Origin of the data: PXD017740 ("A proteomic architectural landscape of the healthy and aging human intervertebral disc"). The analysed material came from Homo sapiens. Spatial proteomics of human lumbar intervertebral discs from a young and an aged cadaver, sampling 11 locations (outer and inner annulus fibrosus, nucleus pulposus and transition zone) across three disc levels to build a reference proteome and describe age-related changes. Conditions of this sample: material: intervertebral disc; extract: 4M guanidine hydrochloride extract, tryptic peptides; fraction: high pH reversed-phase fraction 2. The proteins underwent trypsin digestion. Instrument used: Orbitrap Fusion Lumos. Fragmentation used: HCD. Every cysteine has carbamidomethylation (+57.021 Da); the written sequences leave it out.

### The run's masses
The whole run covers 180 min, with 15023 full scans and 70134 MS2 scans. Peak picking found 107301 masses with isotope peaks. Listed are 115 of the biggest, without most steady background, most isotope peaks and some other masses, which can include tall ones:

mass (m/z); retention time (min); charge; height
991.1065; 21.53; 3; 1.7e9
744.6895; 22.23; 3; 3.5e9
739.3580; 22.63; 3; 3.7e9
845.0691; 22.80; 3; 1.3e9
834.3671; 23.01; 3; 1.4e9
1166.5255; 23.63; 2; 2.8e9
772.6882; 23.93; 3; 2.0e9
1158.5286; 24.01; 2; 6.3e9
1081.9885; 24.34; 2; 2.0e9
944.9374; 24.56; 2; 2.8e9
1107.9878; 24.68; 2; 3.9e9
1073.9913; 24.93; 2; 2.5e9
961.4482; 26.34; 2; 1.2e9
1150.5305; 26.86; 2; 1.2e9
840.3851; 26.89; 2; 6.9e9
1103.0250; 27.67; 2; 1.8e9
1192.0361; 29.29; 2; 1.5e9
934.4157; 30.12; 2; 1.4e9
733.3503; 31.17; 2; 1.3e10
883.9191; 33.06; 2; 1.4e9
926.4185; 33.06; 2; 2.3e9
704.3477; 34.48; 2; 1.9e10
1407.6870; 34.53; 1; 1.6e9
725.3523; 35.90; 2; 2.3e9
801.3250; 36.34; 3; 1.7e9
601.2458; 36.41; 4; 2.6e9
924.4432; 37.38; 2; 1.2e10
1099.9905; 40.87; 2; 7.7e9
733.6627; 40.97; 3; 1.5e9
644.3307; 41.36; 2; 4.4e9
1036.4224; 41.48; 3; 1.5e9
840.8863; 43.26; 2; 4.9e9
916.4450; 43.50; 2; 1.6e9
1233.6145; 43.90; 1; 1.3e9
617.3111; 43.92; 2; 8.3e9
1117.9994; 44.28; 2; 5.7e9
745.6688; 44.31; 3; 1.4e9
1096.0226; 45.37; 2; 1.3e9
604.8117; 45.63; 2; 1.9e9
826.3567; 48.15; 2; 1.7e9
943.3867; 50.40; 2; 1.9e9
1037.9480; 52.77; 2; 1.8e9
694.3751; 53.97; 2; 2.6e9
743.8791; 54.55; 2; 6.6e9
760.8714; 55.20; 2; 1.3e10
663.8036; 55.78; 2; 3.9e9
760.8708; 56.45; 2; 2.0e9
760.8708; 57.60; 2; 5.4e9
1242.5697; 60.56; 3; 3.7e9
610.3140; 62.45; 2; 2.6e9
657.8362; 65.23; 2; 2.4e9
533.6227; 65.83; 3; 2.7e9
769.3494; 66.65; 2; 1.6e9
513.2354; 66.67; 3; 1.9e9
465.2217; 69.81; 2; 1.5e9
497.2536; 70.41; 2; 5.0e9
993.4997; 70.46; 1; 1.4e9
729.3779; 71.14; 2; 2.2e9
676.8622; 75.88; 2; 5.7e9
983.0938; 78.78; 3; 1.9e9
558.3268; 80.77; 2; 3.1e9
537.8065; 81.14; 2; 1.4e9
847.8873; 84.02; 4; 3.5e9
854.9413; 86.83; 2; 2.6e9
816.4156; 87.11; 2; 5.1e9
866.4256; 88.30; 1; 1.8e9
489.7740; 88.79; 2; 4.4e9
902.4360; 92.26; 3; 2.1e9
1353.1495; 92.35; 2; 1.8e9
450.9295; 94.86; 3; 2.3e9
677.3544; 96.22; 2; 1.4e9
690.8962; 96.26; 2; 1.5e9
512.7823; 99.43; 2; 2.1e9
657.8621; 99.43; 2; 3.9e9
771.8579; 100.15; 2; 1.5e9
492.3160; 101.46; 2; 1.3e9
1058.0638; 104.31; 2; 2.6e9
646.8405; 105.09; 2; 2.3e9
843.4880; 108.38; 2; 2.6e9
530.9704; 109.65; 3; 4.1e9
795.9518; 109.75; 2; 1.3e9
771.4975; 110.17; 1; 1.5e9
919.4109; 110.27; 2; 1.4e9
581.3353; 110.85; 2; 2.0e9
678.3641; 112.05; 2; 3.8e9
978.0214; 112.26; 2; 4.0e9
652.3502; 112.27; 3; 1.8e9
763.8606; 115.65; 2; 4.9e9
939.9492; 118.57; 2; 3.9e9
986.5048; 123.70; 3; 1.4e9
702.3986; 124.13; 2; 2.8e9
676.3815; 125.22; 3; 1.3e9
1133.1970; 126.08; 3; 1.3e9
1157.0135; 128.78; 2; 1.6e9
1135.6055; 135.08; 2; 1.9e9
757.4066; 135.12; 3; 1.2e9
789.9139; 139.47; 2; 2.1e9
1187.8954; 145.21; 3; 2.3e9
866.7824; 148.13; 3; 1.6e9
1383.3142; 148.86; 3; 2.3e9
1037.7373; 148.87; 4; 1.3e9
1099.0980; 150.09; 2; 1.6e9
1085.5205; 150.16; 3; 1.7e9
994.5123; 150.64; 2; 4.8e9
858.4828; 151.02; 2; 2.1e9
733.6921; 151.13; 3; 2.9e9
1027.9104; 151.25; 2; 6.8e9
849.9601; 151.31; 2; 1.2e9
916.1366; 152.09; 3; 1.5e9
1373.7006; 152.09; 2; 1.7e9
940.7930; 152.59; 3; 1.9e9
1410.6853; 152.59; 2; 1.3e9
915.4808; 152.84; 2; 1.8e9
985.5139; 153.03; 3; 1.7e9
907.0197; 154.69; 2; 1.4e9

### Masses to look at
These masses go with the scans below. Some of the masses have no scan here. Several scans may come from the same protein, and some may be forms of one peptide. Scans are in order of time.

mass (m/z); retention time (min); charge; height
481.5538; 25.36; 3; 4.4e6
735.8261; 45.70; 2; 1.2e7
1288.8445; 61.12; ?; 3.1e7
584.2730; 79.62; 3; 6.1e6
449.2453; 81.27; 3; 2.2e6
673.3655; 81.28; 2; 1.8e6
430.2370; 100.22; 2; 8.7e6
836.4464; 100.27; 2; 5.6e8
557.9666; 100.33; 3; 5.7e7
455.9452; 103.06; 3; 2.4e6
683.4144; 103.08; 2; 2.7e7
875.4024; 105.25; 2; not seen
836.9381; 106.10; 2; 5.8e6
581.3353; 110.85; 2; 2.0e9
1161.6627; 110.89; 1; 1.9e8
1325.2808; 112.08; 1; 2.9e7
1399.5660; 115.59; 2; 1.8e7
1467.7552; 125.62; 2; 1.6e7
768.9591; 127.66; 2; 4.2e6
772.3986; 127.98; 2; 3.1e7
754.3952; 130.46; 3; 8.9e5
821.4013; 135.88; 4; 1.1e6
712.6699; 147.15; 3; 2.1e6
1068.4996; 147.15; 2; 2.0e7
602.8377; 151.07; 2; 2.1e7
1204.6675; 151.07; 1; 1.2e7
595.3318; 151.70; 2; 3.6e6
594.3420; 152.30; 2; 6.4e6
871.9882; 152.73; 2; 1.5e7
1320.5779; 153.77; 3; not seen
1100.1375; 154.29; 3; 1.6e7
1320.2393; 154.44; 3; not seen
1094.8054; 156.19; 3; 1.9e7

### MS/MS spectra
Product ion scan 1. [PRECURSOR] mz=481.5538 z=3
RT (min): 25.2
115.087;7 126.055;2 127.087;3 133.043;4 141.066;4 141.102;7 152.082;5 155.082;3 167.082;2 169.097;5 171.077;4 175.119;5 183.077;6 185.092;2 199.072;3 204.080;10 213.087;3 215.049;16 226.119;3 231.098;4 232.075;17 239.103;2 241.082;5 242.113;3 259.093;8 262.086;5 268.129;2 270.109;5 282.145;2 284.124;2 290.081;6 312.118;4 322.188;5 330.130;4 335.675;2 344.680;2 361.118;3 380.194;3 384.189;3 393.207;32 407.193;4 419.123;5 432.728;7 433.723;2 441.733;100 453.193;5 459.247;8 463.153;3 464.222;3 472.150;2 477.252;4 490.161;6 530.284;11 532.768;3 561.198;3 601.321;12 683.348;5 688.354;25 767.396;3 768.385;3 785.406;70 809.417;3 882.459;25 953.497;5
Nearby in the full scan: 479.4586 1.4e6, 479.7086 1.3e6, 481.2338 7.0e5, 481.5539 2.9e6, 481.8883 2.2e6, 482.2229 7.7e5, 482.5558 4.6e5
Leading candidate: ACEEAPPSAAHFR (0.99)
From: Cartilage intermediate layer protein 1 (CILP, O75339)
Matched peaks:
175.12: y1
322.19: y2
459.25: y3
530.28: y4
601.32: y5
688.35: y6
344.68: y6(2+)
785.41: y7
393.21: y7(2+)
882.46: y8
441.73: y8(2+)
953.50: y9
477.25: y9(2+)
232.08: b2
361.12: b3
490.16: b4
561.20: b5
335.68: y6-H2O(2+)
767.40: y7-H2O
768.39: y7-NH3
432.73: y8-H2O(2+)
532.77: y10-H2O(2+)
472.15: b4-H2O
204.08: a2
141.10: internal-AP-CO
167.08: internal-PS-H2O
169.10: internal-AP
185.09: internal-PS
231.10: internal-EE-CO
241.08: internal-EE-H2O
259.09: internal-EE
262.09: internal-CE-CO
282.15: internal-PPS
290.08: internal-CE
312.12: internal-EEA-H2O
330.13: internal-EEA
419.12: internal-CEE
133.04: immonium C(cam)

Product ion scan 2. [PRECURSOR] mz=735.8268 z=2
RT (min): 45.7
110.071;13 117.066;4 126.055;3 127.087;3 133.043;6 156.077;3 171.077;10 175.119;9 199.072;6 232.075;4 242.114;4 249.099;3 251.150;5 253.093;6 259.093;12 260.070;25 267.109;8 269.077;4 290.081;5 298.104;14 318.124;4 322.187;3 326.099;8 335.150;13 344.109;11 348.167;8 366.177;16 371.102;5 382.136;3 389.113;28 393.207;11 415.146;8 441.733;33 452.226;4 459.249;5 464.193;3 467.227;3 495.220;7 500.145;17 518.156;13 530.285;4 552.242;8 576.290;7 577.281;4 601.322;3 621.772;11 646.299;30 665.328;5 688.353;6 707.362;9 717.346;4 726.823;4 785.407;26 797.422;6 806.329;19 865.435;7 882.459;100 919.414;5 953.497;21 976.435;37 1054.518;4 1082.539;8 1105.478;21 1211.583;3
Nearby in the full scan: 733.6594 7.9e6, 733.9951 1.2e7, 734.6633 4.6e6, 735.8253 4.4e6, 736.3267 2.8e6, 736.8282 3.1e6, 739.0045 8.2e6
Relative to scan 1, the neutral mass is about 28.00 Da heavier. Recurring here: scan 1's y4, y5, y6, y7, y7(2+), y8, y8(2+) and y9. Shifted by that mass: that scan's b2 to 260.07, b3 to 389.11, b4 to 518.16.
Leading candidate: (fo)-ACEEAPPSAAHFR (0.85)
From: Cartilage intermediate layer protein 1 (CILP, O75339)
Matched peaks:
175.12: y1
322.19: y2
459.25: y3
530.29: y4
601.32: y5
688.35: y6
785.41: y7
393.21: y7(2+)
882.46: y8
441.73: y8(2+)
953.50: y9
1082.54: y10
1211.58: y11
260.07: b2
389.11: b3
518.16: b4
865.44: y8-NH3
371.10: b3-H2O
500.15: b4-H2O
232.08: a2
726.82: p-H2O(2+)
259.09: internal-EE
290.08: internal-CE
110.07: immonium H
133.04: immonium C(cam)

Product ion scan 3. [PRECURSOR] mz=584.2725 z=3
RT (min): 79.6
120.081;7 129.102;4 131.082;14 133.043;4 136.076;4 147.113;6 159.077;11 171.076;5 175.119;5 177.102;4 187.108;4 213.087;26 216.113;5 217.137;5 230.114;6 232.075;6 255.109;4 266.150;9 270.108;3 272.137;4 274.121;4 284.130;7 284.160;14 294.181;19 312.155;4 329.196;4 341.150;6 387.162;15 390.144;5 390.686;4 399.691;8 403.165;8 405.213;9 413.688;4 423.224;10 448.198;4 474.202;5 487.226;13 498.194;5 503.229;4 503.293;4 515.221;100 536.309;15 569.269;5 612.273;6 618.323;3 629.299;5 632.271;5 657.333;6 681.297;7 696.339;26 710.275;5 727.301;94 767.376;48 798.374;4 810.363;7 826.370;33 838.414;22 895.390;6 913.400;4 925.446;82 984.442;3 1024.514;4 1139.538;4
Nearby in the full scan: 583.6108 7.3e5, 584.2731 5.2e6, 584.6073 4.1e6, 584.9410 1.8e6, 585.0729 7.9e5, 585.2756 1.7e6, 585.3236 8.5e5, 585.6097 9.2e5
Leading candidate: DRDQPN(deam)VSAACLEFK (0.99)
From: Cartilage intermediate layer protein 1 (CILP, O75339)
Matched peaks:
147.11: y1
294.18: y2
423.22: y3
536.31: y4
696.34: y5
767.38: y6
838.41: y7
925.45: y8
1024.51: y9
1139.54: y10
272.14: b2
387.16: b3
515.22: b4
612.27: b5
727.30: b6
826.37: b7
413.69: b7(2+)
913.40: b8
984.44: b9
129.10: y1-H2O
405.21: y3-H2O
255.11: b2-NH3
498.19: b4-NH3
710.28: b6-NH3
895.39: b8-H2O
448.20: b8-H2O(2+)
487.23: a4
798.37: a7
131.08: internal-SA-CO
159.08: internal-SA
187.11: internal-VS
213.09: internal-PN(deam)
230.11: internal-SAA
232.08: internal-AC
274.12: internal-CL
312.16: internal-PN(deam)V
390.14: internal-SAAC
403.17: internal-CLE
474.20: internal-ACLE
120.08: immonium F
133.04: immonium C(cam)

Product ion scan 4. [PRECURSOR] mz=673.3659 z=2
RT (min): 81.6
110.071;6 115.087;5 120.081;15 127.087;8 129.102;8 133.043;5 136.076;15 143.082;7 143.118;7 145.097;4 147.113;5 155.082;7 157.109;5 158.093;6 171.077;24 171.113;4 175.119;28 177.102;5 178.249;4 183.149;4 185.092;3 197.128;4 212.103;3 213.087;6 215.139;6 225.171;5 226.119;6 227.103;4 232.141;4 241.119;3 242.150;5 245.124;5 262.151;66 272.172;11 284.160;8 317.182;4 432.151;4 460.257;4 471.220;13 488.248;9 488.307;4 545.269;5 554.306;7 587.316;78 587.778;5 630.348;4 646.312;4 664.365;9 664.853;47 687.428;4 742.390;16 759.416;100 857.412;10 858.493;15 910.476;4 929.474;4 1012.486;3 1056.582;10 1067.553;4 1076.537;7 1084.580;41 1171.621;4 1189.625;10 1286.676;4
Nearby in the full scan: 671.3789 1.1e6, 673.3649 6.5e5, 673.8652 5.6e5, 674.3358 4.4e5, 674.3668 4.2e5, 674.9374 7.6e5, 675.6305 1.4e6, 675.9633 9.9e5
Leading candidate: RLFNLDVPESR (0.99)
From: Cartilage intermediate layer protein 1 (CILP, O75339)
Matched peaks:
175.12: y1
262.15: y2
488.25: y4
587.32: y5
929.47: y8
1076.54: y9
1189.63: y10
759.42: b6
858.49: b7
1084.58: b9
1171.62: b10
157.11: y1-H2O
158.09: y1-NH3
245.12: y2-NH3
471.22: y4-NH3
742.39: b6-NH3
1067.55: b9-NH3
1056.58: a9
664.37: p-H2O(2+)
664.85: p-NH3(2+)
197.13: internal-VP
227.10: internal-PE
120.08: immonium F

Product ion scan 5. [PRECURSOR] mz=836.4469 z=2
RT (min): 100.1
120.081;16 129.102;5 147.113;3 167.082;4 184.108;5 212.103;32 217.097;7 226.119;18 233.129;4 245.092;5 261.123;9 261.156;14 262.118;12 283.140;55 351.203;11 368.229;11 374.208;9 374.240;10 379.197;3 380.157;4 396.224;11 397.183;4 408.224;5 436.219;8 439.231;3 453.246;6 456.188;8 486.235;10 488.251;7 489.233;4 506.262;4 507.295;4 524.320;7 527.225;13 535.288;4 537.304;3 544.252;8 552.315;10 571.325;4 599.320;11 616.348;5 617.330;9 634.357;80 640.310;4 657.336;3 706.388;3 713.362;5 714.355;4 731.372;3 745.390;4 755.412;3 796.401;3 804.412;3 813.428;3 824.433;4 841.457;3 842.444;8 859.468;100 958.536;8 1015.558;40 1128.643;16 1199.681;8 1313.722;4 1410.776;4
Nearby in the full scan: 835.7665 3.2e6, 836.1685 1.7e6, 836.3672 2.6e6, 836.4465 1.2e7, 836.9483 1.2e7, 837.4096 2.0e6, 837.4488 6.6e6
Leading candidate: FNPNAIGVPQPYLNK (0.99)
From: Cartilage intermediate layer protein 1 (CILP, O75339)
Matched peaks:
147.11: y1
261.16: y2
374.24: y3
537.30: y4
634.36: y5
859.47: y7
958.54: y8
1015.56: y9
1128.64: y10
1199.68: y11
1313.72: y12
1410.78: y13
262.12: b2
544.25: b5
657.34: b6
714.36: b7
813.43: b8
129.10: y1-H2O
617.33: y5-NH3
745.39: y6-NH3
842.44: y7-NH3
245.09: b2-NH3
456.19: b4-NH3
527.23: b5-NH3
640.31: b6-NH3
796.40: b8-NH3
184.11: internal-NP-CO
212.10: internal-NP
226.12: internal-PQ
233.13: internal-PY-CO
261.12: internal-PY
283.14: internal-PNA
374.21: internal-PYL
396.22: internal-PNAI
397.18: internal-NPNA
453.25: internal-PNAIG
486.24: internal-PQPY
488.25: internal-PYLN
552.32: internal-PNAIGV
599.32: internal-PQPYL
713.36: internal-PQPYLN
120.08: immonium F

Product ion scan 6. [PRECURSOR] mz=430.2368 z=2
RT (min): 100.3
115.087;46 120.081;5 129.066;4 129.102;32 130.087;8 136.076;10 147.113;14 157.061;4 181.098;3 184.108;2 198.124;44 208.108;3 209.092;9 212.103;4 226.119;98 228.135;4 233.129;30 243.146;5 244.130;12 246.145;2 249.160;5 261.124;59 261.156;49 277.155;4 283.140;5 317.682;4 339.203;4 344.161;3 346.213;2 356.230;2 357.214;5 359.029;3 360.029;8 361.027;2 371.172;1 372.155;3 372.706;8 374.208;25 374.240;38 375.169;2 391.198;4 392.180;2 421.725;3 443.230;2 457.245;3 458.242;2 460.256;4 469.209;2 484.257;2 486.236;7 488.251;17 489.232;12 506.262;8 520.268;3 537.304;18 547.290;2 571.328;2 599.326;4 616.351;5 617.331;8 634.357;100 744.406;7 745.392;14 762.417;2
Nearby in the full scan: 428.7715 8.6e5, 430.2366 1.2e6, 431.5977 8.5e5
Relative to scan 5, the neutral mass is about 812.42 Da lighter. Recurring here: that scan's y1, y2, y3, y4 and y5.
Leading candidate: PQPYLNK (0.99)
From: Cartilage intermediate layer protein 1 (CILP, O75339)
Matched peaks:
147.11: y1
261.16: y2
374.24: y3
537.30: y4
634.36: y5
317.68: y5(2+)
762.42: y6
226.12: b2
486.24: b4
599.33: b5
129.10: y1-H2O
130.09: y1-NH3
243.15: y2-H2O
244.13: y2-NH3
356.23: y3-H2O
357.21: y3-NH3
617.33: y5-NH3
745.39: y6-NH3
208.11: b2-H2O
209.09: b2-NH3
469.21: b4-NH3
198.12: a2
458.24: a4
571.33: a5
421.73: p-NH3(2+)
228.14: internal-LN
233.13: internal-PY-CO
249.16: internal-YL-CO
261.12: internal-PY
277.16: internal-YL
374.21: internal-PYL
391.20: internal-YLN
488.25: internal-PYLN
136.08: immonium Y

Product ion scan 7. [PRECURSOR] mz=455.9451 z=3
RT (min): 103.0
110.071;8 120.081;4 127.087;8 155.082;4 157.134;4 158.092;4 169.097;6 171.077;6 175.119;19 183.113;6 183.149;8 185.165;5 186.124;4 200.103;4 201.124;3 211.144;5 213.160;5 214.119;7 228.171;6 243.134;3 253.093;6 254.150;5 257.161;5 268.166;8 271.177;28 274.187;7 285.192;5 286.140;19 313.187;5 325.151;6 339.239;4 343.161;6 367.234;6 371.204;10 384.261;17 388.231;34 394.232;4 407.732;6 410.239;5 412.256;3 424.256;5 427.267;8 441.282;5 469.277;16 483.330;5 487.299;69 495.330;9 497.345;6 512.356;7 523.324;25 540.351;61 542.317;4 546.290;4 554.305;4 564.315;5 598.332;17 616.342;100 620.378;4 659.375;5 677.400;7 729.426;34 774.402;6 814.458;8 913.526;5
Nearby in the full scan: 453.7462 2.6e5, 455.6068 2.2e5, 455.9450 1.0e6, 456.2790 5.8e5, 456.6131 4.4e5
Leading candidate: (carb)-VKIVGPLEVNVR (0.85); alternatively VK(carb)IVGPLEVNVR (0.05)
From: Cartilage intermediate layer protein 1 (CILP, O75339)
Matched peaks under the best match:
175.12: y1
274.19: y2
388.23: y3
487.30: y4
616.34: y5
729.43: y6
271.18: b2
384.26: b3
483.33: b4
540.35: b5
158.09: y1-NH3
257.16: y2-NH3
371.20: y3-NH3
598.33: y5-H2O
254.15: b2-NH3
127.09: b2-H2O(2+)
367.23: b3-NH3
523.32: b5-NH3
620.38: b6-NH3
512.36: a5
155.08: internal-GP
183.15: internal-PL-CO
185.17: internal-IV-CO
186.12: internal-VN-CO
211.14: internal-PL
213.16: internal-IV
214.12: internal-VN
243.13: internal-LE
268.17: internal-GPL
313.19: internal-VNV
325.15: internal-EVN-H2O
343.16: internal-EVN

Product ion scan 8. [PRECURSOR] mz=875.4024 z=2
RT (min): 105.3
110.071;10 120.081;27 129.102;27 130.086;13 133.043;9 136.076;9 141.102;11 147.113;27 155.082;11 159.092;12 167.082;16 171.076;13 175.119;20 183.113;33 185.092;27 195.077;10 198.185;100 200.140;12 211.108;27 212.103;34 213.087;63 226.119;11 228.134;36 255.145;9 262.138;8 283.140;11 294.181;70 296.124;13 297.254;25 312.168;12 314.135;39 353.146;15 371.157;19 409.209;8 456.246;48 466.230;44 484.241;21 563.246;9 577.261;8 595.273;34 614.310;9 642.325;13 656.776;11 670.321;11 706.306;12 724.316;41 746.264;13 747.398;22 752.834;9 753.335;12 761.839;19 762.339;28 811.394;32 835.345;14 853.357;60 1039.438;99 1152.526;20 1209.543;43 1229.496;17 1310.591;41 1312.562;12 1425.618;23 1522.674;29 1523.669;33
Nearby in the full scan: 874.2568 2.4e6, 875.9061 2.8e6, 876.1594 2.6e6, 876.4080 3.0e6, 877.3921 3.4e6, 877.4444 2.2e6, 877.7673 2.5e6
Leading candidate: LNPDTGLWEEEGDFK (0.99)
From: Cartilage intermediate layer protein 1 (CILP, O75339)
Matched peaks:
147.11: y1
294.18: y2
409.21: y3
466.23: y4
595.27: y5
724.32: y6
853.36: y7
1039.44: y8
1152.53: y9
1209.54: y10
1310.59: y11
1425.62: y12
1522.67: y13
761.84: y13(2+)
228.13: b2
129.10: y1-H2O
130.09: y1-NH3
577.26: y5-H2O
706.31: y6-H2O
835.35: y7-H2O
752.83: y13-H2O(2+)
211.11: b2-NH3
200.14: a2
185.09: internal-PD-CO
212.10: internal-NP
213.09: internal-PD
296.12: internal-PDT-H2O
314.14: internal-PDT
371.16: internal-PDTG
484.24: internal-PDTGL
670.32: internal-PDTGLW
120.08: immonium F
159.09: immonium W
753.34: y13-H2O(2+) isotope
762.34: y13(2+) isotope
1523.67: y13 isotope

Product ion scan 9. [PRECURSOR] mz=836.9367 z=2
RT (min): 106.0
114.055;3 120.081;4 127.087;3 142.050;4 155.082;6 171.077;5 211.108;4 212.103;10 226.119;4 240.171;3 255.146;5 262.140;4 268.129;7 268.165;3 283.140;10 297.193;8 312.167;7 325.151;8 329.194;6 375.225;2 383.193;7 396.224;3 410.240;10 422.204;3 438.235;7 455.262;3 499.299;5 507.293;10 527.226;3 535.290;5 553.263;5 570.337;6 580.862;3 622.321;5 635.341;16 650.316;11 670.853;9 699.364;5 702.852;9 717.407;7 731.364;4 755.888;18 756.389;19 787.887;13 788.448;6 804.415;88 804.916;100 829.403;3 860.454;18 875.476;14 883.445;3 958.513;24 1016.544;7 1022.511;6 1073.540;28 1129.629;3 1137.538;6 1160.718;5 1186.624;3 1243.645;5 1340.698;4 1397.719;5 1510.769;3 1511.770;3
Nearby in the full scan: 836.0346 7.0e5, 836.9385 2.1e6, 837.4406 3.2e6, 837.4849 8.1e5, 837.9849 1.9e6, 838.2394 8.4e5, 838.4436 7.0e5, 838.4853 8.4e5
Leading candidate: unknown

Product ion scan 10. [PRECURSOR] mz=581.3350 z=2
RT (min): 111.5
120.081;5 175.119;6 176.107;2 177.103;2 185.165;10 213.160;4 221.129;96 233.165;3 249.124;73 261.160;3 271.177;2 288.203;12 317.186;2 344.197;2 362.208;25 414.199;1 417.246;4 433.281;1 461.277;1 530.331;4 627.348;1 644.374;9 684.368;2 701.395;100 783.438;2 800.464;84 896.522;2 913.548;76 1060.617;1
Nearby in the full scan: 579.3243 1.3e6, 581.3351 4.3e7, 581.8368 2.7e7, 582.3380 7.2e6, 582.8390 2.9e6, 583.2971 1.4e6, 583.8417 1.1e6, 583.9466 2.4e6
Leading candidate: TFLVGNLEIR (0.99)
From: Cartilage intermediate layer protein 1 (CILP, O75339)
Matched peaks:
175.12: y1
288.20: y2
417.25: y3
530.33: y4
644.37: y5
701.40: y6
800.46: y7
913.55: y8
1060.62: y9
249.12: b2
362.21: b3
461.28: b4
271.18: y2-NH3
627.35: y5-NH3
684.37: y6-NH3
783.44: y7-NH3
896.52: y8-NH3
344.20: b3-H2O
221.13: a2
433.28: a4
185.17: internal-LV-CO
213.16: internal-LV
233.17: internal-FL-CO
261.16: internal-FL
414.20: internal-GNLE
120.08: immonium F

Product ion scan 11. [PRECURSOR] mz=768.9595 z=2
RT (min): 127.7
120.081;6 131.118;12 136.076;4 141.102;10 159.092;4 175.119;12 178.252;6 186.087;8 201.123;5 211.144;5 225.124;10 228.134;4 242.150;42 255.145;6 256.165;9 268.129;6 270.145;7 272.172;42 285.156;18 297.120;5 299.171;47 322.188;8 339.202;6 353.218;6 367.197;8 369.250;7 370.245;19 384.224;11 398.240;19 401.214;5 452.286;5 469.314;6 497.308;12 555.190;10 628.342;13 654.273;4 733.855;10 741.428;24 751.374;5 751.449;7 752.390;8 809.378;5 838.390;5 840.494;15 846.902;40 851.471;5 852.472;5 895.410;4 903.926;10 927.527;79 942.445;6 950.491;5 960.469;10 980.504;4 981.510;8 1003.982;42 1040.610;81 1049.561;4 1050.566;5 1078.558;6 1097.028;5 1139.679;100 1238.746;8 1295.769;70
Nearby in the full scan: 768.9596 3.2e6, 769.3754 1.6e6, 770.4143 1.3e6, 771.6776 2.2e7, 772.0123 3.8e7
Leading candidate: IQGVVISVINLEPR (0.99)
From: Cartilage intermediate layer protein 1 (CILP, O75339)
Matched peaks:
175.12: y1
272.17: y2
401.21: y3
628.34: y5
741.43: y6
840.49: y7
927.53: y8
1040.61: y9
1139.68: y10
1238.75: y11
1295.77: y12
242.15: b2
299.17: b3
398.24: b4
497.31: b5
255.15: y2-NH3
225.12: b2-NH3
370.25: a4
469.31: a5
186.09: internal-QG
201.12: internal-IS
228.13: internal-IN
256.17: internal-GVV
285.16: internal-QGV
369.25: internal-GVVI
384.22: internal-QGVV

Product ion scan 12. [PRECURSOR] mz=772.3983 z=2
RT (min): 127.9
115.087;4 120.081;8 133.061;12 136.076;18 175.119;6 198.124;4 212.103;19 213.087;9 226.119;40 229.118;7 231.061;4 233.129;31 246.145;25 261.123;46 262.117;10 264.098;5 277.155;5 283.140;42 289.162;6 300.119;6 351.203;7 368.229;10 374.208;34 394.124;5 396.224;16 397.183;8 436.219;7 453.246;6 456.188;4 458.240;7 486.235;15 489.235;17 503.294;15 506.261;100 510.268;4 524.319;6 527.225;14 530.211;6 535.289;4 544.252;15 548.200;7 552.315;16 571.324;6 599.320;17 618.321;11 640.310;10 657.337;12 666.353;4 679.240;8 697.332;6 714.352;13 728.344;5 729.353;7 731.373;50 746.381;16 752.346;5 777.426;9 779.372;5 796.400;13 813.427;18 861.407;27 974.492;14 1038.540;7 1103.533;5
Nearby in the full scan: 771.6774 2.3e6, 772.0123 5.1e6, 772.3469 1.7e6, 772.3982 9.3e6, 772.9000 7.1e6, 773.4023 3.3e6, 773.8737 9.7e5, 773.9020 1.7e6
Against scan 5, the neutral mass is about 128.10 Da lighter. The peaks in common include scan 5's b2, b5, b6, b7 and b8. Moved by the same mass: scan 5's y2 to 133.06 (y1 here), y3 to 246.15 (y2 here), y5 to 506.26 (y4 here), y7 to 731.37 (y6 here).
Leading candidate: FNPNAIGVPQPYLN (0.99)
From: Cartilage intermediate layer protein 1 (CILP, O75339)
Matched peaks:
133.06: y1
246.15: y2
506.26: y4
731.37: y6
262.12: b2
544.25: b5
657.34: b6
714.35: b7
813.43: b8
1038.54: b10
229.12: y2-NH3
489.24: y4-NH3
456.19: b4-NH3
527.23: b5-NH3
640.31: b6-NH3
697.33: b7-NH3
796.40: b8-NH3
198.12: internal-PQ-CO
212.10: internal-NP
226.12: internal-PQ
233.13: internal-PY-CO
261.12: internal-PY
277.16: internal-YL
283.14: internal-PNA
374.21: internal-PYL
396.22: internal-PNAI
397.18: internal-NPNA
453.25: internal-PNAIG
486.24: internal-PQPY
552.32: internal-PNAIGV
599.32: internal-PQPYL
120.08: immonium F
136.08: immonium Y

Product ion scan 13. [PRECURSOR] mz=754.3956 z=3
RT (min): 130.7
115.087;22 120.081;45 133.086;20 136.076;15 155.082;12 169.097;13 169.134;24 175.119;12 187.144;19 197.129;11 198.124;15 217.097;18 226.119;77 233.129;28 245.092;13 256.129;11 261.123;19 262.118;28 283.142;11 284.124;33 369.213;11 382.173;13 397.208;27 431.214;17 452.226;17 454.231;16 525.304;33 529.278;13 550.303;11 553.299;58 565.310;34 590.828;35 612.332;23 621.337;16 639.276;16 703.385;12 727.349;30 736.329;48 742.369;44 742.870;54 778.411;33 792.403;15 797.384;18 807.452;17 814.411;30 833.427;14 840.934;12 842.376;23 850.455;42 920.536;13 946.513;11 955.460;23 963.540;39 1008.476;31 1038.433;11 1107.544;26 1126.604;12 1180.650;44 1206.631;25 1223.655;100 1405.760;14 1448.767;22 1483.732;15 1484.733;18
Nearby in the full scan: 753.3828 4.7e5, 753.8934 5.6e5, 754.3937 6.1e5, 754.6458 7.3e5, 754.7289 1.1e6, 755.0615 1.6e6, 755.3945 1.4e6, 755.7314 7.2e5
Against scan 5, this peptide measures about 589.29 Da heavier. The peaks in common include that scan's b2. Shifted by that mass: scan 5's y2 to 850.46 (y6 here), y3 to 963.54 (y7 here), y4 to 1126.60 (y8 here), y5 to 1223.66 (y9 here), y7 to 1448.77 (y11 here).
Leading candidate: FNPNAIGVPQPYLNK(carb)LNYR (0.90)
From: Cartilage intermediate layer protein 1 (CILP, O75339)
Matched peaks:
175.12: y1
452.23: y3
565.31: y4
850.46: y6
963.54: y7
1126.60: y8
1223.66: y9
612.33: y9(2+)
1448.77: y11
262.12: b2
833.43: y6-NH3
946.51: y7-NH3
1206.63: y9-NH3
245.09: b2-NH3
283.14: internal-PNA
120.08: immonium F
136.08: immonium Y

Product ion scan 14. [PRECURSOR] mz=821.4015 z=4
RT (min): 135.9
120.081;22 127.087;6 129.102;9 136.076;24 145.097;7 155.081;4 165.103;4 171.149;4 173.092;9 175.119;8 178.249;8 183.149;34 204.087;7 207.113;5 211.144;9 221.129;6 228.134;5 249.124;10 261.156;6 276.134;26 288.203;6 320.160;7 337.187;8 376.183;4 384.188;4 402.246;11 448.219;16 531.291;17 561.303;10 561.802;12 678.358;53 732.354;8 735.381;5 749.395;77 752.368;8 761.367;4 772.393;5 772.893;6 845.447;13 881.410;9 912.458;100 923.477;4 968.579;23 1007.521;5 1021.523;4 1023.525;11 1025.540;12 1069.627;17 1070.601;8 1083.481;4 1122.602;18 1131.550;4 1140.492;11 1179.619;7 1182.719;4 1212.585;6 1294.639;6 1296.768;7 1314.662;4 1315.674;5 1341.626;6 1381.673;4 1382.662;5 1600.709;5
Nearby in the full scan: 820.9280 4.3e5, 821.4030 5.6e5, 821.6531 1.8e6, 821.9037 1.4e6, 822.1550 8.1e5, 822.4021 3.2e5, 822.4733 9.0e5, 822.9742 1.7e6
Leading candidate: TAFQISM(ox)AK(fo)PRPNSAEESNGPIYAFENLR (0.30)
From: Cartilage intermediate layer protein 1 (CILP, O75339), if the peptide is right
Matched peaks:
175.12: y1
288.20: y2
402.25: y3
531.29: y4
678.36: y5
749.40: y6
912.46: y7
1025.54: y8
1122.60: y9
561.80: y9(2+)
1179.62: y10
173.09: b2
320.16: b3
448.22: b4
561.30: b5
155.08: b2-H2O
145.10: a2
183.15: internal-PI-CO
211.14: internal-PI
228.13: internal-AK(fo)
276.13: internal-FQ
120.08: immonium F
136.08: immonium Y

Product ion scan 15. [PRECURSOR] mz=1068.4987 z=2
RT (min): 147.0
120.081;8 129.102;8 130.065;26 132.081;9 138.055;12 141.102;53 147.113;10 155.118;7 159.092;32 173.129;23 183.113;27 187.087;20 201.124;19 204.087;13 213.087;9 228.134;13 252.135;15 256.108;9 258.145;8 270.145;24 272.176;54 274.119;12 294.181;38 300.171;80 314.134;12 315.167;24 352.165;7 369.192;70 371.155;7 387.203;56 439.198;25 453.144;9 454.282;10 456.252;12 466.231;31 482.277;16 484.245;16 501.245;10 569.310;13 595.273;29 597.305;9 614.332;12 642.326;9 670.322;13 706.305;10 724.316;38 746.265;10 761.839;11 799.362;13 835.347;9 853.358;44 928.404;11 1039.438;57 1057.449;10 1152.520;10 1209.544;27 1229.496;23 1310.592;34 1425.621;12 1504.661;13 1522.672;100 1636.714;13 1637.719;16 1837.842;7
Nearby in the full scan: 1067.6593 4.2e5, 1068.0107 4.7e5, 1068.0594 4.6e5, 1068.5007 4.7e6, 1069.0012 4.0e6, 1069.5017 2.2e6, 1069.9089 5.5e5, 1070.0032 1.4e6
Against scan 8, the neutral mass is about 386.19 Da heavier. Recurring here: that scan's y7, y8, y9, y10, y11, y12, y13 and y13(2+). Shifted by that mass: scan 8's b2 to 614.33 (b5 here).
Leading candidate: LWSLNPDTGLWEEEGDFK (0.99)
From: Cartilage intermediate layer protein 1 (CILP, O75339)
Matched peaks:
147.11: y1
294.18: y2
466.23: y4
595.27: y5
724.32: y6
853.36: y7
1039.44: y8
1152.52: y9
1209.54: y10
1310.59: y11
1425.62: y12
1522.67: y13
761.84: y13(2+)
1636.71: y14
300.17: b2
387.20: b3
614.33: b5
129.10: y1-H2O
706.31: y6-H2O
835.35: y7-H2O
1504.66: y13-H2O
369.19: b3-H2O
482.28: b4-H2O
597.31: b5-NH3
272.18: a2
173.13: internal-SL-CO
183.11: internal-SL-H2O
201.12: internal-SL
213.09: internal-PD
228.13: internal-LN
256.11: internal-WS-H2O
274.12: internal-WS
314.13: internal-PDT
315.17: internal-SLN
371.16: internal-PDTG
484.25: internal-PDTGL
501.25: internal-WSLN
670.32: internal-PDTGLW
120.08: immonium F
159.09: immonium W
1637.72: y14 isotope

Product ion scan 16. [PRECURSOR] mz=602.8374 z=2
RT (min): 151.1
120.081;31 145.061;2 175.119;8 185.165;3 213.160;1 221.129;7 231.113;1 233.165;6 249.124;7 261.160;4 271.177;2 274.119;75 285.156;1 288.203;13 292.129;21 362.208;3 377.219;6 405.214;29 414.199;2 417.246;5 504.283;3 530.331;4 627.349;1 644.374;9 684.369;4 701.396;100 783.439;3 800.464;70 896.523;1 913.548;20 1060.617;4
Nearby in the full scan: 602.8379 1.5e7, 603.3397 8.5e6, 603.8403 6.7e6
Compared with scan 10, the neutral mass is about 43.00 Da heavier. The peaks in common include that scan's y2, y3, y4, y5, y6, y7, y8 and y9. Shifted by that mass: that scan's b2 to 292.13, b3 to 405.21, b4 to 504.28.
Leading candidate: (carb)-TFLVGNLEIR (0.90)
From: Cartilage intermediate layer protein 1 (CILP, O75339)
Matched peaks:
175.12: y1
288.20: y2
417.25: y3
530.33: y4
644.37: y5
701.40: y6
800.46: y7
913.55: y8
1060.62: y9
145.06: b1
292.13: b2
405.21: b3
504.28: b4
271.18: y2-NH3
627.35: y5-NH3
684.37: y6-NH3
783.44: y7-NH3
896.52: y8-NH3
274.12: b2-H2O
377.22: a3
185.17: internal-LV-CO
213.16: internal-LV
233.17: internal-FL-CO
261.16: internal-FL
285.16: internal-GNL
414.20: internal-GNLE
120.08: immonium F

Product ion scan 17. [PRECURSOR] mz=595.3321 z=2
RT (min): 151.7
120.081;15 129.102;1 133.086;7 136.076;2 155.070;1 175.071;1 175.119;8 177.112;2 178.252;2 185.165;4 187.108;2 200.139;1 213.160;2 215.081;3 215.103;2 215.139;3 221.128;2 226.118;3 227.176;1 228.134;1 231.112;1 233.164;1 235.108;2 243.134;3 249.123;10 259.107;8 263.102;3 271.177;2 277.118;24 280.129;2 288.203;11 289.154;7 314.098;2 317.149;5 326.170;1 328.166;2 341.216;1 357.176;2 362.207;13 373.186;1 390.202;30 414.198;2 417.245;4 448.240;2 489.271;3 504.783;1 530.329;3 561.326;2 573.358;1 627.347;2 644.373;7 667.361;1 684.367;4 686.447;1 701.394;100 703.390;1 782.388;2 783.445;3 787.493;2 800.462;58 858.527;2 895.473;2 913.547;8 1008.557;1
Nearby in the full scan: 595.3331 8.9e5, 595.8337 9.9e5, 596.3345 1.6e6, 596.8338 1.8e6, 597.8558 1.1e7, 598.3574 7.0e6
Compared with scan 10, the neutral mass is about 27.99 Da heavier. The peaks in common include that scan's y1, y2, y3, y4, y5, y6, y7 and y8. Shifted by that mass: that scan's b2 to 277.12, b3 to 390.20, b4 to 489.27.
Leading candidate: (fo)-TFLVGNLEIR (0.85)
From: Cartilage intermediate layer protein 1 (CILP, O75339)
Matched peaks:
175.12: y1
288.20: y2
417.25: y3
530.33: y4
644.37: y5
701.39: y6
800.46: y7
913.55: y8
277.12: b2
390.20: b3
489.27: b4
271.18: y2-NH3
627.35: y5-NH3
684.37: y6-NH3
259.11: b2-H2O
249.12: a2
362.21: a3
185.17: internal-LV-CO
200.14: internal-NL-CO
213.16: internal-LV
215.14: internal-LE-CO
228.13: internal-NL
243.13: internal-LE
357.18: internal-NLE
414.20: internal-GNLE
120.08: immonium F

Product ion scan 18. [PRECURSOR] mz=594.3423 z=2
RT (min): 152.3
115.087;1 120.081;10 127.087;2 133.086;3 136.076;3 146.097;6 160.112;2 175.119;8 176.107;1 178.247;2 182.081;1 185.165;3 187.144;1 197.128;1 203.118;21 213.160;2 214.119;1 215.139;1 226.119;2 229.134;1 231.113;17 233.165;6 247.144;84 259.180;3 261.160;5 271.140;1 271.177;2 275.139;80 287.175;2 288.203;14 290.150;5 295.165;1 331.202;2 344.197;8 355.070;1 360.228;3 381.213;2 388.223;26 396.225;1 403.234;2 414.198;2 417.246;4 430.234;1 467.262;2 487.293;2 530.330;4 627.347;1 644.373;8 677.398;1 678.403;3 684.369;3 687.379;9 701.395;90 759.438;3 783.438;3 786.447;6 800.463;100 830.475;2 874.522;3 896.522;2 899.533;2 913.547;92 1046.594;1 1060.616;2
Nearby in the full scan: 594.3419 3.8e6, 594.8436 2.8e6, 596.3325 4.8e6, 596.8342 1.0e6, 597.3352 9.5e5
Against scan 10, this peptide measures about 26.01 Da heavier. Shared peaks include that scan's y2, y3, y4, y5, y6, y7, y8 and y9. Shifted by that mass: scan 10's b2 to 275.14, b3 to 388.22, b4 to 487.29.
Leading candidate: (+26)-TFLVGNLEIR (0.85)
From: Cartilage intermediate layer protein 1 (CILP, O75339)
Matched peaks:
175.12: y1
288.20: y2
417.25: y3
530.33: y4
644.37: y5
701.40: y6
800.46: y7
913.55: y8
1060.62: y9
275.14: b2
388.22: b3
487.29: b4
271.18: y2-NH3
627.35: y5-NH3
684.37: y6-NH3
783.44: y7-NH3
896.52: y8-NH3
247.14: a2
360.23: a3
185.17: internal-LV-CO
213.16: internal-LV
233.17: internal-FL-CO
261.16: internal-FL
271.14: internal-VGN
414.20: internal-GNLE
120.08: immonium F

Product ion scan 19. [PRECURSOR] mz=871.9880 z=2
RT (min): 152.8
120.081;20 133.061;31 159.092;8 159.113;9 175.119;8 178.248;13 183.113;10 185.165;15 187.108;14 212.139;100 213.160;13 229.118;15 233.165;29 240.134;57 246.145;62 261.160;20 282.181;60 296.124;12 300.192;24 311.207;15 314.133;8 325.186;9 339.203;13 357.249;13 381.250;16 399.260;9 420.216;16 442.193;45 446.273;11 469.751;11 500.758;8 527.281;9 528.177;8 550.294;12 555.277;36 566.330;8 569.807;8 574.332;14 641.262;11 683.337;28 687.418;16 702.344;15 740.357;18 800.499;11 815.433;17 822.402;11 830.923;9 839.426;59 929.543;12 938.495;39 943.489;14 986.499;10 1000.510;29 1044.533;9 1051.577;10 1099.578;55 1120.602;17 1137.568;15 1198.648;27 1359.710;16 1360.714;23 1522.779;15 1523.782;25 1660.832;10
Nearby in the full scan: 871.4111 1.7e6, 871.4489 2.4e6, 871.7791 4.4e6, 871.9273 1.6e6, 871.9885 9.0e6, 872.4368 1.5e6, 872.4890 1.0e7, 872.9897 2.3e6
Leading candidate: FLPSEQIQGVVISVIN (0.99)
From: Cartilage intermediate layer protein 1 (CILP, O75339)
Matched peaks:
133.06: y1
246.15: y2
261.16: b2
702.34: b6
815.43: b7
943.49: b8
1000.51: b9
1099.58: b10
1198.65: b11
229.12: y2-NH3
233.17: a2
282.18: internal-VIS-H2O
296.12: internal-PSE-H2O
300.19: internal-VIS
314.13: internal-PSE
399.26: internal-VVIS
442.19: internal-PSEQ
555.28: internal-PSEQI
683.34: internal-PSEQIQ
120.08: immonium F

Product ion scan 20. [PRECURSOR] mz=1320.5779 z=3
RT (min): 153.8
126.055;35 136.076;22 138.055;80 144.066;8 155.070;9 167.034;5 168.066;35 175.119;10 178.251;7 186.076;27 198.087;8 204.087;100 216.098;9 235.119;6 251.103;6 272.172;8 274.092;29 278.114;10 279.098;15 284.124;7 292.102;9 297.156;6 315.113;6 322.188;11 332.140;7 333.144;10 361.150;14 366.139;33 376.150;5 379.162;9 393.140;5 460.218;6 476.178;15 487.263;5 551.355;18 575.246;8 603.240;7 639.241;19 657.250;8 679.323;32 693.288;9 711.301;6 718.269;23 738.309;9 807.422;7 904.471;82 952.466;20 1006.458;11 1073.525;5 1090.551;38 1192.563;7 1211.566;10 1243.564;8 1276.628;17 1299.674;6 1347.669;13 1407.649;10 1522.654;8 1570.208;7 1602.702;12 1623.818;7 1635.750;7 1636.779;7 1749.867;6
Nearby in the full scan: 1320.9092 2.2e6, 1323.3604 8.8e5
Leading candidate: YDYNTVPFNEDDPM(ox)SWTEDYLAWWPKPMEFR via the M+1 peak (0.60); alternatively YDYNTVPFNEDDP(ox)MSWTEDYLAWWPKPMEFR via the M+1 peak (0.10); alternatively YDYNTVPFN(deam)EDDPM(ox)SWTEDYLAWWPKPMEFR (0.10)
From: Cartilage intermediate layer protein 1 (CILP, O75339)
Matched peaks under the best match:
175.12: y1
322.19: y2
679.32: y5
807.42: y6
904.47: y7
1090.55: y8
1276.63: y9
1347.67: y10
1623.82: y12
1243.56: y19(2+)
279.10: b2
657.25: b5
1073.53: y8-NH3
1211.57: y19-CH4SO(2+)
639.24: b5-H2O
738.31: b6-H2O
251.10: a2
361.15: internal-YNT-H2O
379.16: internal-YNT
393.14: internal-DYN
603.24: internal-PFNED
718.27: internal-PFNEDD
136.08: immonium Y

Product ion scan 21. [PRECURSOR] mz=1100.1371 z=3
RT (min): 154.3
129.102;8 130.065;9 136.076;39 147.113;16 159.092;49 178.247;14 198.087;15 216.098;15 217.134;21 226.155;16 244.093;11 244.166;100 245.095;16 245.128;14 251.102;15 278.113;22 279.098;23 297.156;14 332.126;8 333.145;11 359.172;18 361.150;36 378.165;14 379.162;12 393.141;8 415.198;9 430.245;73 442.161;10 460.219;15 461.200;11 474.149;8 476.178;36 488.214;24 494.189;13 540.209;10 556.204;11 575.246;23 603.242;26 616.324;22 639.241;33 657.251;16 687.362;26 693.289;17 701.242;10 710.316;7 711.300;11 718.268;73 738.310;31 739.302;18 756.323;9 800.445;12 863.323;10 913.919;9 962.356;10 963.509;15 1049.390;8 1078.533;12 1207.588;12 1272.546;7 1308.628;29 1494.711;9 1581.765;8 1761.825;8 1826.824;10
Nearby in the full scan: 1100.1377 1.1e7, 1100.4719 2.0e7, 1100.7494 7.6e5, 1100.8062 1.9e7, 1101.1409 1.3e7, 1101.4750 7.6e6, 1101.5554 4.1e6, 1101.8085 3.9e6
Leading candidate: YDYNTVPFNEDDPM(ox)SWTEDYLAWWPK (0.65); alternatively YDYNTVP(ox)FNEDDPMSWTEDYLAWWPK (0.15); alternatively YDYNTVPFNEDDP(ox)MSWTEDYLAWWPK (0.15)
From: Cartilage intermediate layer protein 1 (CILP, O75339)
Matched peaks under the best match:
147.11: y1
244.17: y2
430.25: y3
616.32: y4
687.36: y5
800.45: y6
963.51: y7
1078.53: y8
1207.59: y9
1308.63: y10
1494.71: y11
279.10: b2
442.16: b3
556.20: b4
657.25: b5
756.32: b6
129.10: y1-H2O
226.16: y2-H2O
1761.83: y14-CH4SO
639.24: b5-H2O
738.31: b6-H2O
251.10: a2
198.09: internal-NT-H2O
216.10: internal-NT
217.13: internal-PF-CO
244.09: internal-NE
245.10: internal-PM(ox)
245.13: internal-PF
278.11: internal-YN
332.13: internal-PM(ox)S
359.17: internal-PFN
361.15: internal-YNT-H2O
379.16: internal-YNT
393.14: internal-DYN
474.15: internal-NEDD
488.21: internal-PFNE
494.19: internal-DYNT
603.24: internal-PFNED
718.27: internal-PFNEDD
136.08: immonium Y
159.09: immonium W

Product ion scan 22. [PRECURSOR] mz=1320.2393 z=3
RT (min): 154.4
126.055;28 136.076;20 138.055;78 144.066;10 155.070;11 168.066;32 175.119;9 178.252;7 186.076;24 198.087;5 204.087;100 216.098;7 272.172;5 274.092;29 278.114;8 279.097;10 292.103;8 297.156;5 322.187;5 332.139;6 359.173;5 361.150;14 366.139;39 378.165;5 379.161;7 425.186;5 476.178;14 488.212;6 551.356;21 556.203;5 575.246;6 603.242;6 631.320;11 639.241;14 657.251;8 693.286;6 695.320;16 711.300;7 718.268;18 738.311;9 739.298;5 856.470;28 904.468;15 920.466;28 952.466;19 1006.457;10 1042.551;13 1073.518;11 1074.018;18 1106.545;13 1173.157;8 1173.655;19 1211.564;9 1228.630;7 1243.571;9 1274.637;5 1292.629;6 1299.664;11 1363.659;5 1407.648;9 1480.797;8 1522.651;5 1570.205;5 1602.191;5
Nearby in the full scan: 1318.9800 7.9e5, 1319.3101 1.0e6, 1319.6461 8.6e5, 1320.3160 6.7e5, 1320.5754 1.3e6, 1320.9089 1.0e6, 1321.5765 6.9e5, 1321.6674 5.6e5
Leading candidate: YDYNTVPFNEDDPMSWTEDYLAWWPKPM(ox)EFR (0.90)
From: Cartilage intermediate layer protein 1 (CILP, O75339)
Matched peaks:
175.12: y1
322.19: y2
695.32: y5
920.47: y7
1106.55: y8
1292.63: y9
1363.66: y10
1243.57: y19(2+)
1602.19: y25(2+)
279.10: b2
556.20: b4
657.25: b5
631.32: y5-CH4SO
856.47: y7-CH4SO
1042.55: y8-CH4SO
1228.63: y9-CH4SO
1299.66: y10-CH4SO
1211.56: y19-CH4SO(2+)
1570.21: y25-CH4SO(2+)
639.24: b5-H2O
738.31: b6-H2O
739.30: b6-NH3
136.08: immonium Y

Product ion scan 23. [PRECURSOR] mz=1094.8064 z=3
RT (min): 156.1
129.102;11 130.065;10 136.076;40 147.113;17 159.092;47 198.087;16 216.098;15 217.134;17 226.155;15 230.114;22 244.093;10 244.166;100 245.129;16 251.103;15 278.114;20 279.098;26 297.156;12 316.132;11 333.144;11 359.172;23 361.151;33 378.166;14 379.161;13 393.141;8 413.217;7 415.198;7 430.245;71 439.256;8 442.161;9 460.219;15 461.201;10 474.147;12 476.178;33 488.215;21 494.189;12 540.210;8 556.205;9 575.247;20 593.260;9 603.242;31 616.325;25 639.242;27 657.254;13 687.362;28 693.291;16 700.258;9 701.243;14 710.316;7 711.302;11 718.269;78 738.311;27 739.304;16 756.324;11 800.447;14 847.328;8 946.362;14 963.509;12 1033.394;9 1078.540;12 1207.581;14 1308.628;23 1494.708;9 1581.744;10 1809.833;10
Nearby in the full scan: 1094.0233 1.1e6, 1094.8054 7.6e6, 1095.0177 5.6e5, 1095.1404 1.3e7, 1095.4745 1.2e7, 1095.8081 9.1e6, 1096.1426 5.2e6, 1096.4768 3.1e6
Relative to scan 22, the neutral mass is about 676.30 Da lighter. Recurring here: that scan's b2, b4 and b5. Shifted by that mass: that scan's y7 to 244.17 (y2 here), y8 to 430.25 (y3 here), y9 to 616.33 (y4 here), y10 to 687.36 (y5 here).
Leading candidate: YDYNTVPFNEDDPMSWTEDYLAWWPK (0.99)
From: Cartilage intermediate layer protein 1 (CILP, O75339)
Matched peaks:
147.11: y1
244.17: y2
430.25: y3
616.33: y4
687.36: y5
800.45: y6
963.51: y7
1078.54: y8
1207.58: y9
1308.63: y10
1494.71: y11
1581.74: y12
1809.83: y14
279.10: b2
442.16: b3
556.21: b4
657.25: b5
756.32: b6
129.10: y1-H2O
226.16: y2-H2O
413.22: y3-NH3
639.24: b5-H2O
738.31: b6-H2O
251.10: a2
198.09: internal-NT-H2O
216.10: internal-NT
217.13: internal-PF-CO
244.09: internal-NE
245.13: internal-PF
278.11: internal-YN
316.13: internal-PMS
359.17: internal-PFN
361.15: internal-YNT-H2O
379.16: internal-YNT
393.14: internal-DYN
474.15: internal-NEDD
488.22: internal-PFNE
494.19: internal-DYNT
603.24: internal-PFNED
718.27: internal-PFNEDD
136.08: immonium Y
159.09: immonium W

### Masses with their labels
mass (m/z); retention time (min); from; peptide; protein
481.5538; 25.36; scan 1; ACEEAPPSAAHFR; CILP
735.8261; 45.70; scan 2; (fo)-ACEEAPPSAAHFR; CILP
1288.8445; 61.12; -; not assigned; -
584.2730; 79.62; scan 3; DRDQPN(deam)VSAACLEFK; CILP
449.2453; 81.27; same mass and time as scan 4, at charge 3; RLFNLDVPESR; CILP
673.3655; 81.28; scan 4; RLFNLDVPESR; CILP
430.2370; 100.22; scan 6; PQPYLNK; CILP
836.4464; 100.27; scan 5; FNPNAIGVPQPYLNK; CILP
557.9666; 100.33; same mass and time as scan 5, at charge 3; FNPNAIGVPQPYLNK; CILP
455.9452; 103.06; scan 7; (carb)-VKIVGPLEVNVR (site uncertain); CILP
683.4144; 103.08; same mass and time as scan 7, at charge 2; (carb)-VKIVGPLEVNVR (site uncertain); CILP
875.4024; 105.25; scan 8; LNPDTGLWEEEGDFK; CILP
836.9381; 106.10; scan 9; not assigned; -
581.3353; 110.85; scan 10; TFLVGNLEIR; CILP
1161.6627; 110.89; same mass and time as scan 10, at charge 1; TFLVGNLEIR; CILP
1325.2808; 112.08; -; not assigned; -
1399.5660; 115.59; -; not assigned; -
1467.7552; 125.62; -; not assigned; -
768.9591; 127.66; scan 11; IQGVVISVINLEPR; CILP
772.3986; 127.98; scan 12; FNPNAIGVPQPYLN; CILP
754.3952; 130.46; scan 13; FNPNAIGVPQPYLNK(carb)LNYR; CILP
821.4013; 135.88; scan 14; TAFQISM(ox)AK(fo)PRPNSAEESNGPIYAFENLR (only a guess); CILP, if the peptide is right
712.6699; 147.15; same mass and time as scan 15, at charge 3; LWSLNPDTGLWEEEGDFK; CILP
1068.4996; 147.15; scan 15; LWSLNPDTGLWEEEGDFK; CILP
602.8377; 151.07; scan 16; (carb)-TFLVGNLEIR; CILP
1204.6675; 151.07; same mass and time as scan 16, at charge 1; (carb)-TFLVGNLEIR; CILP
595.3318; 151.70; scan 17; (fo)-TFLVGNLEIR; CILP
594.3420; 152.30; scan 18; (+26)-TFLVGNLEIR; CILP
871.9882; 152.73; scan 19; FLPSEQIQGVVISVIN; CILP
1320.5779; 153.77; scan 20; YDYNTVPFNEDDPM(ox)SWTEDYLAWWPKPMEFR via the M+1 peak (modification uncertain); CILP
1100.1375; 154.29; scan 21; YDYNTVPFNEDDPM(ox)SWTEDYLAWWPK (site uncertain); CILP
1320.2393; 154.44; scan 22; YDYNTVPFNEDDPMSWTEDYLAWWPKPM(ox)EFR; CILP
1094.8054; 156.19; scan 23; YDYNTVPFNEDDPMSWTEDYLAWWPK; CILP

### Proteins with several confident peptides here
- Scans 1, 2, 3, 4, 5, 6, 7, 8, 10, 11, 12, 13, 15, 16, 17, 18, 19, 20, 21, 22 and 23: 15 peptides of Cartilage intermediate layer protein 1 (CILP, O75339). These scans cover residues 698-715, 728-737, 740-750, 764-783, 842-860, 901-913, 922-952, 958-969 and 995-1009 of its 1184 residues. Scan 14 may belong here too.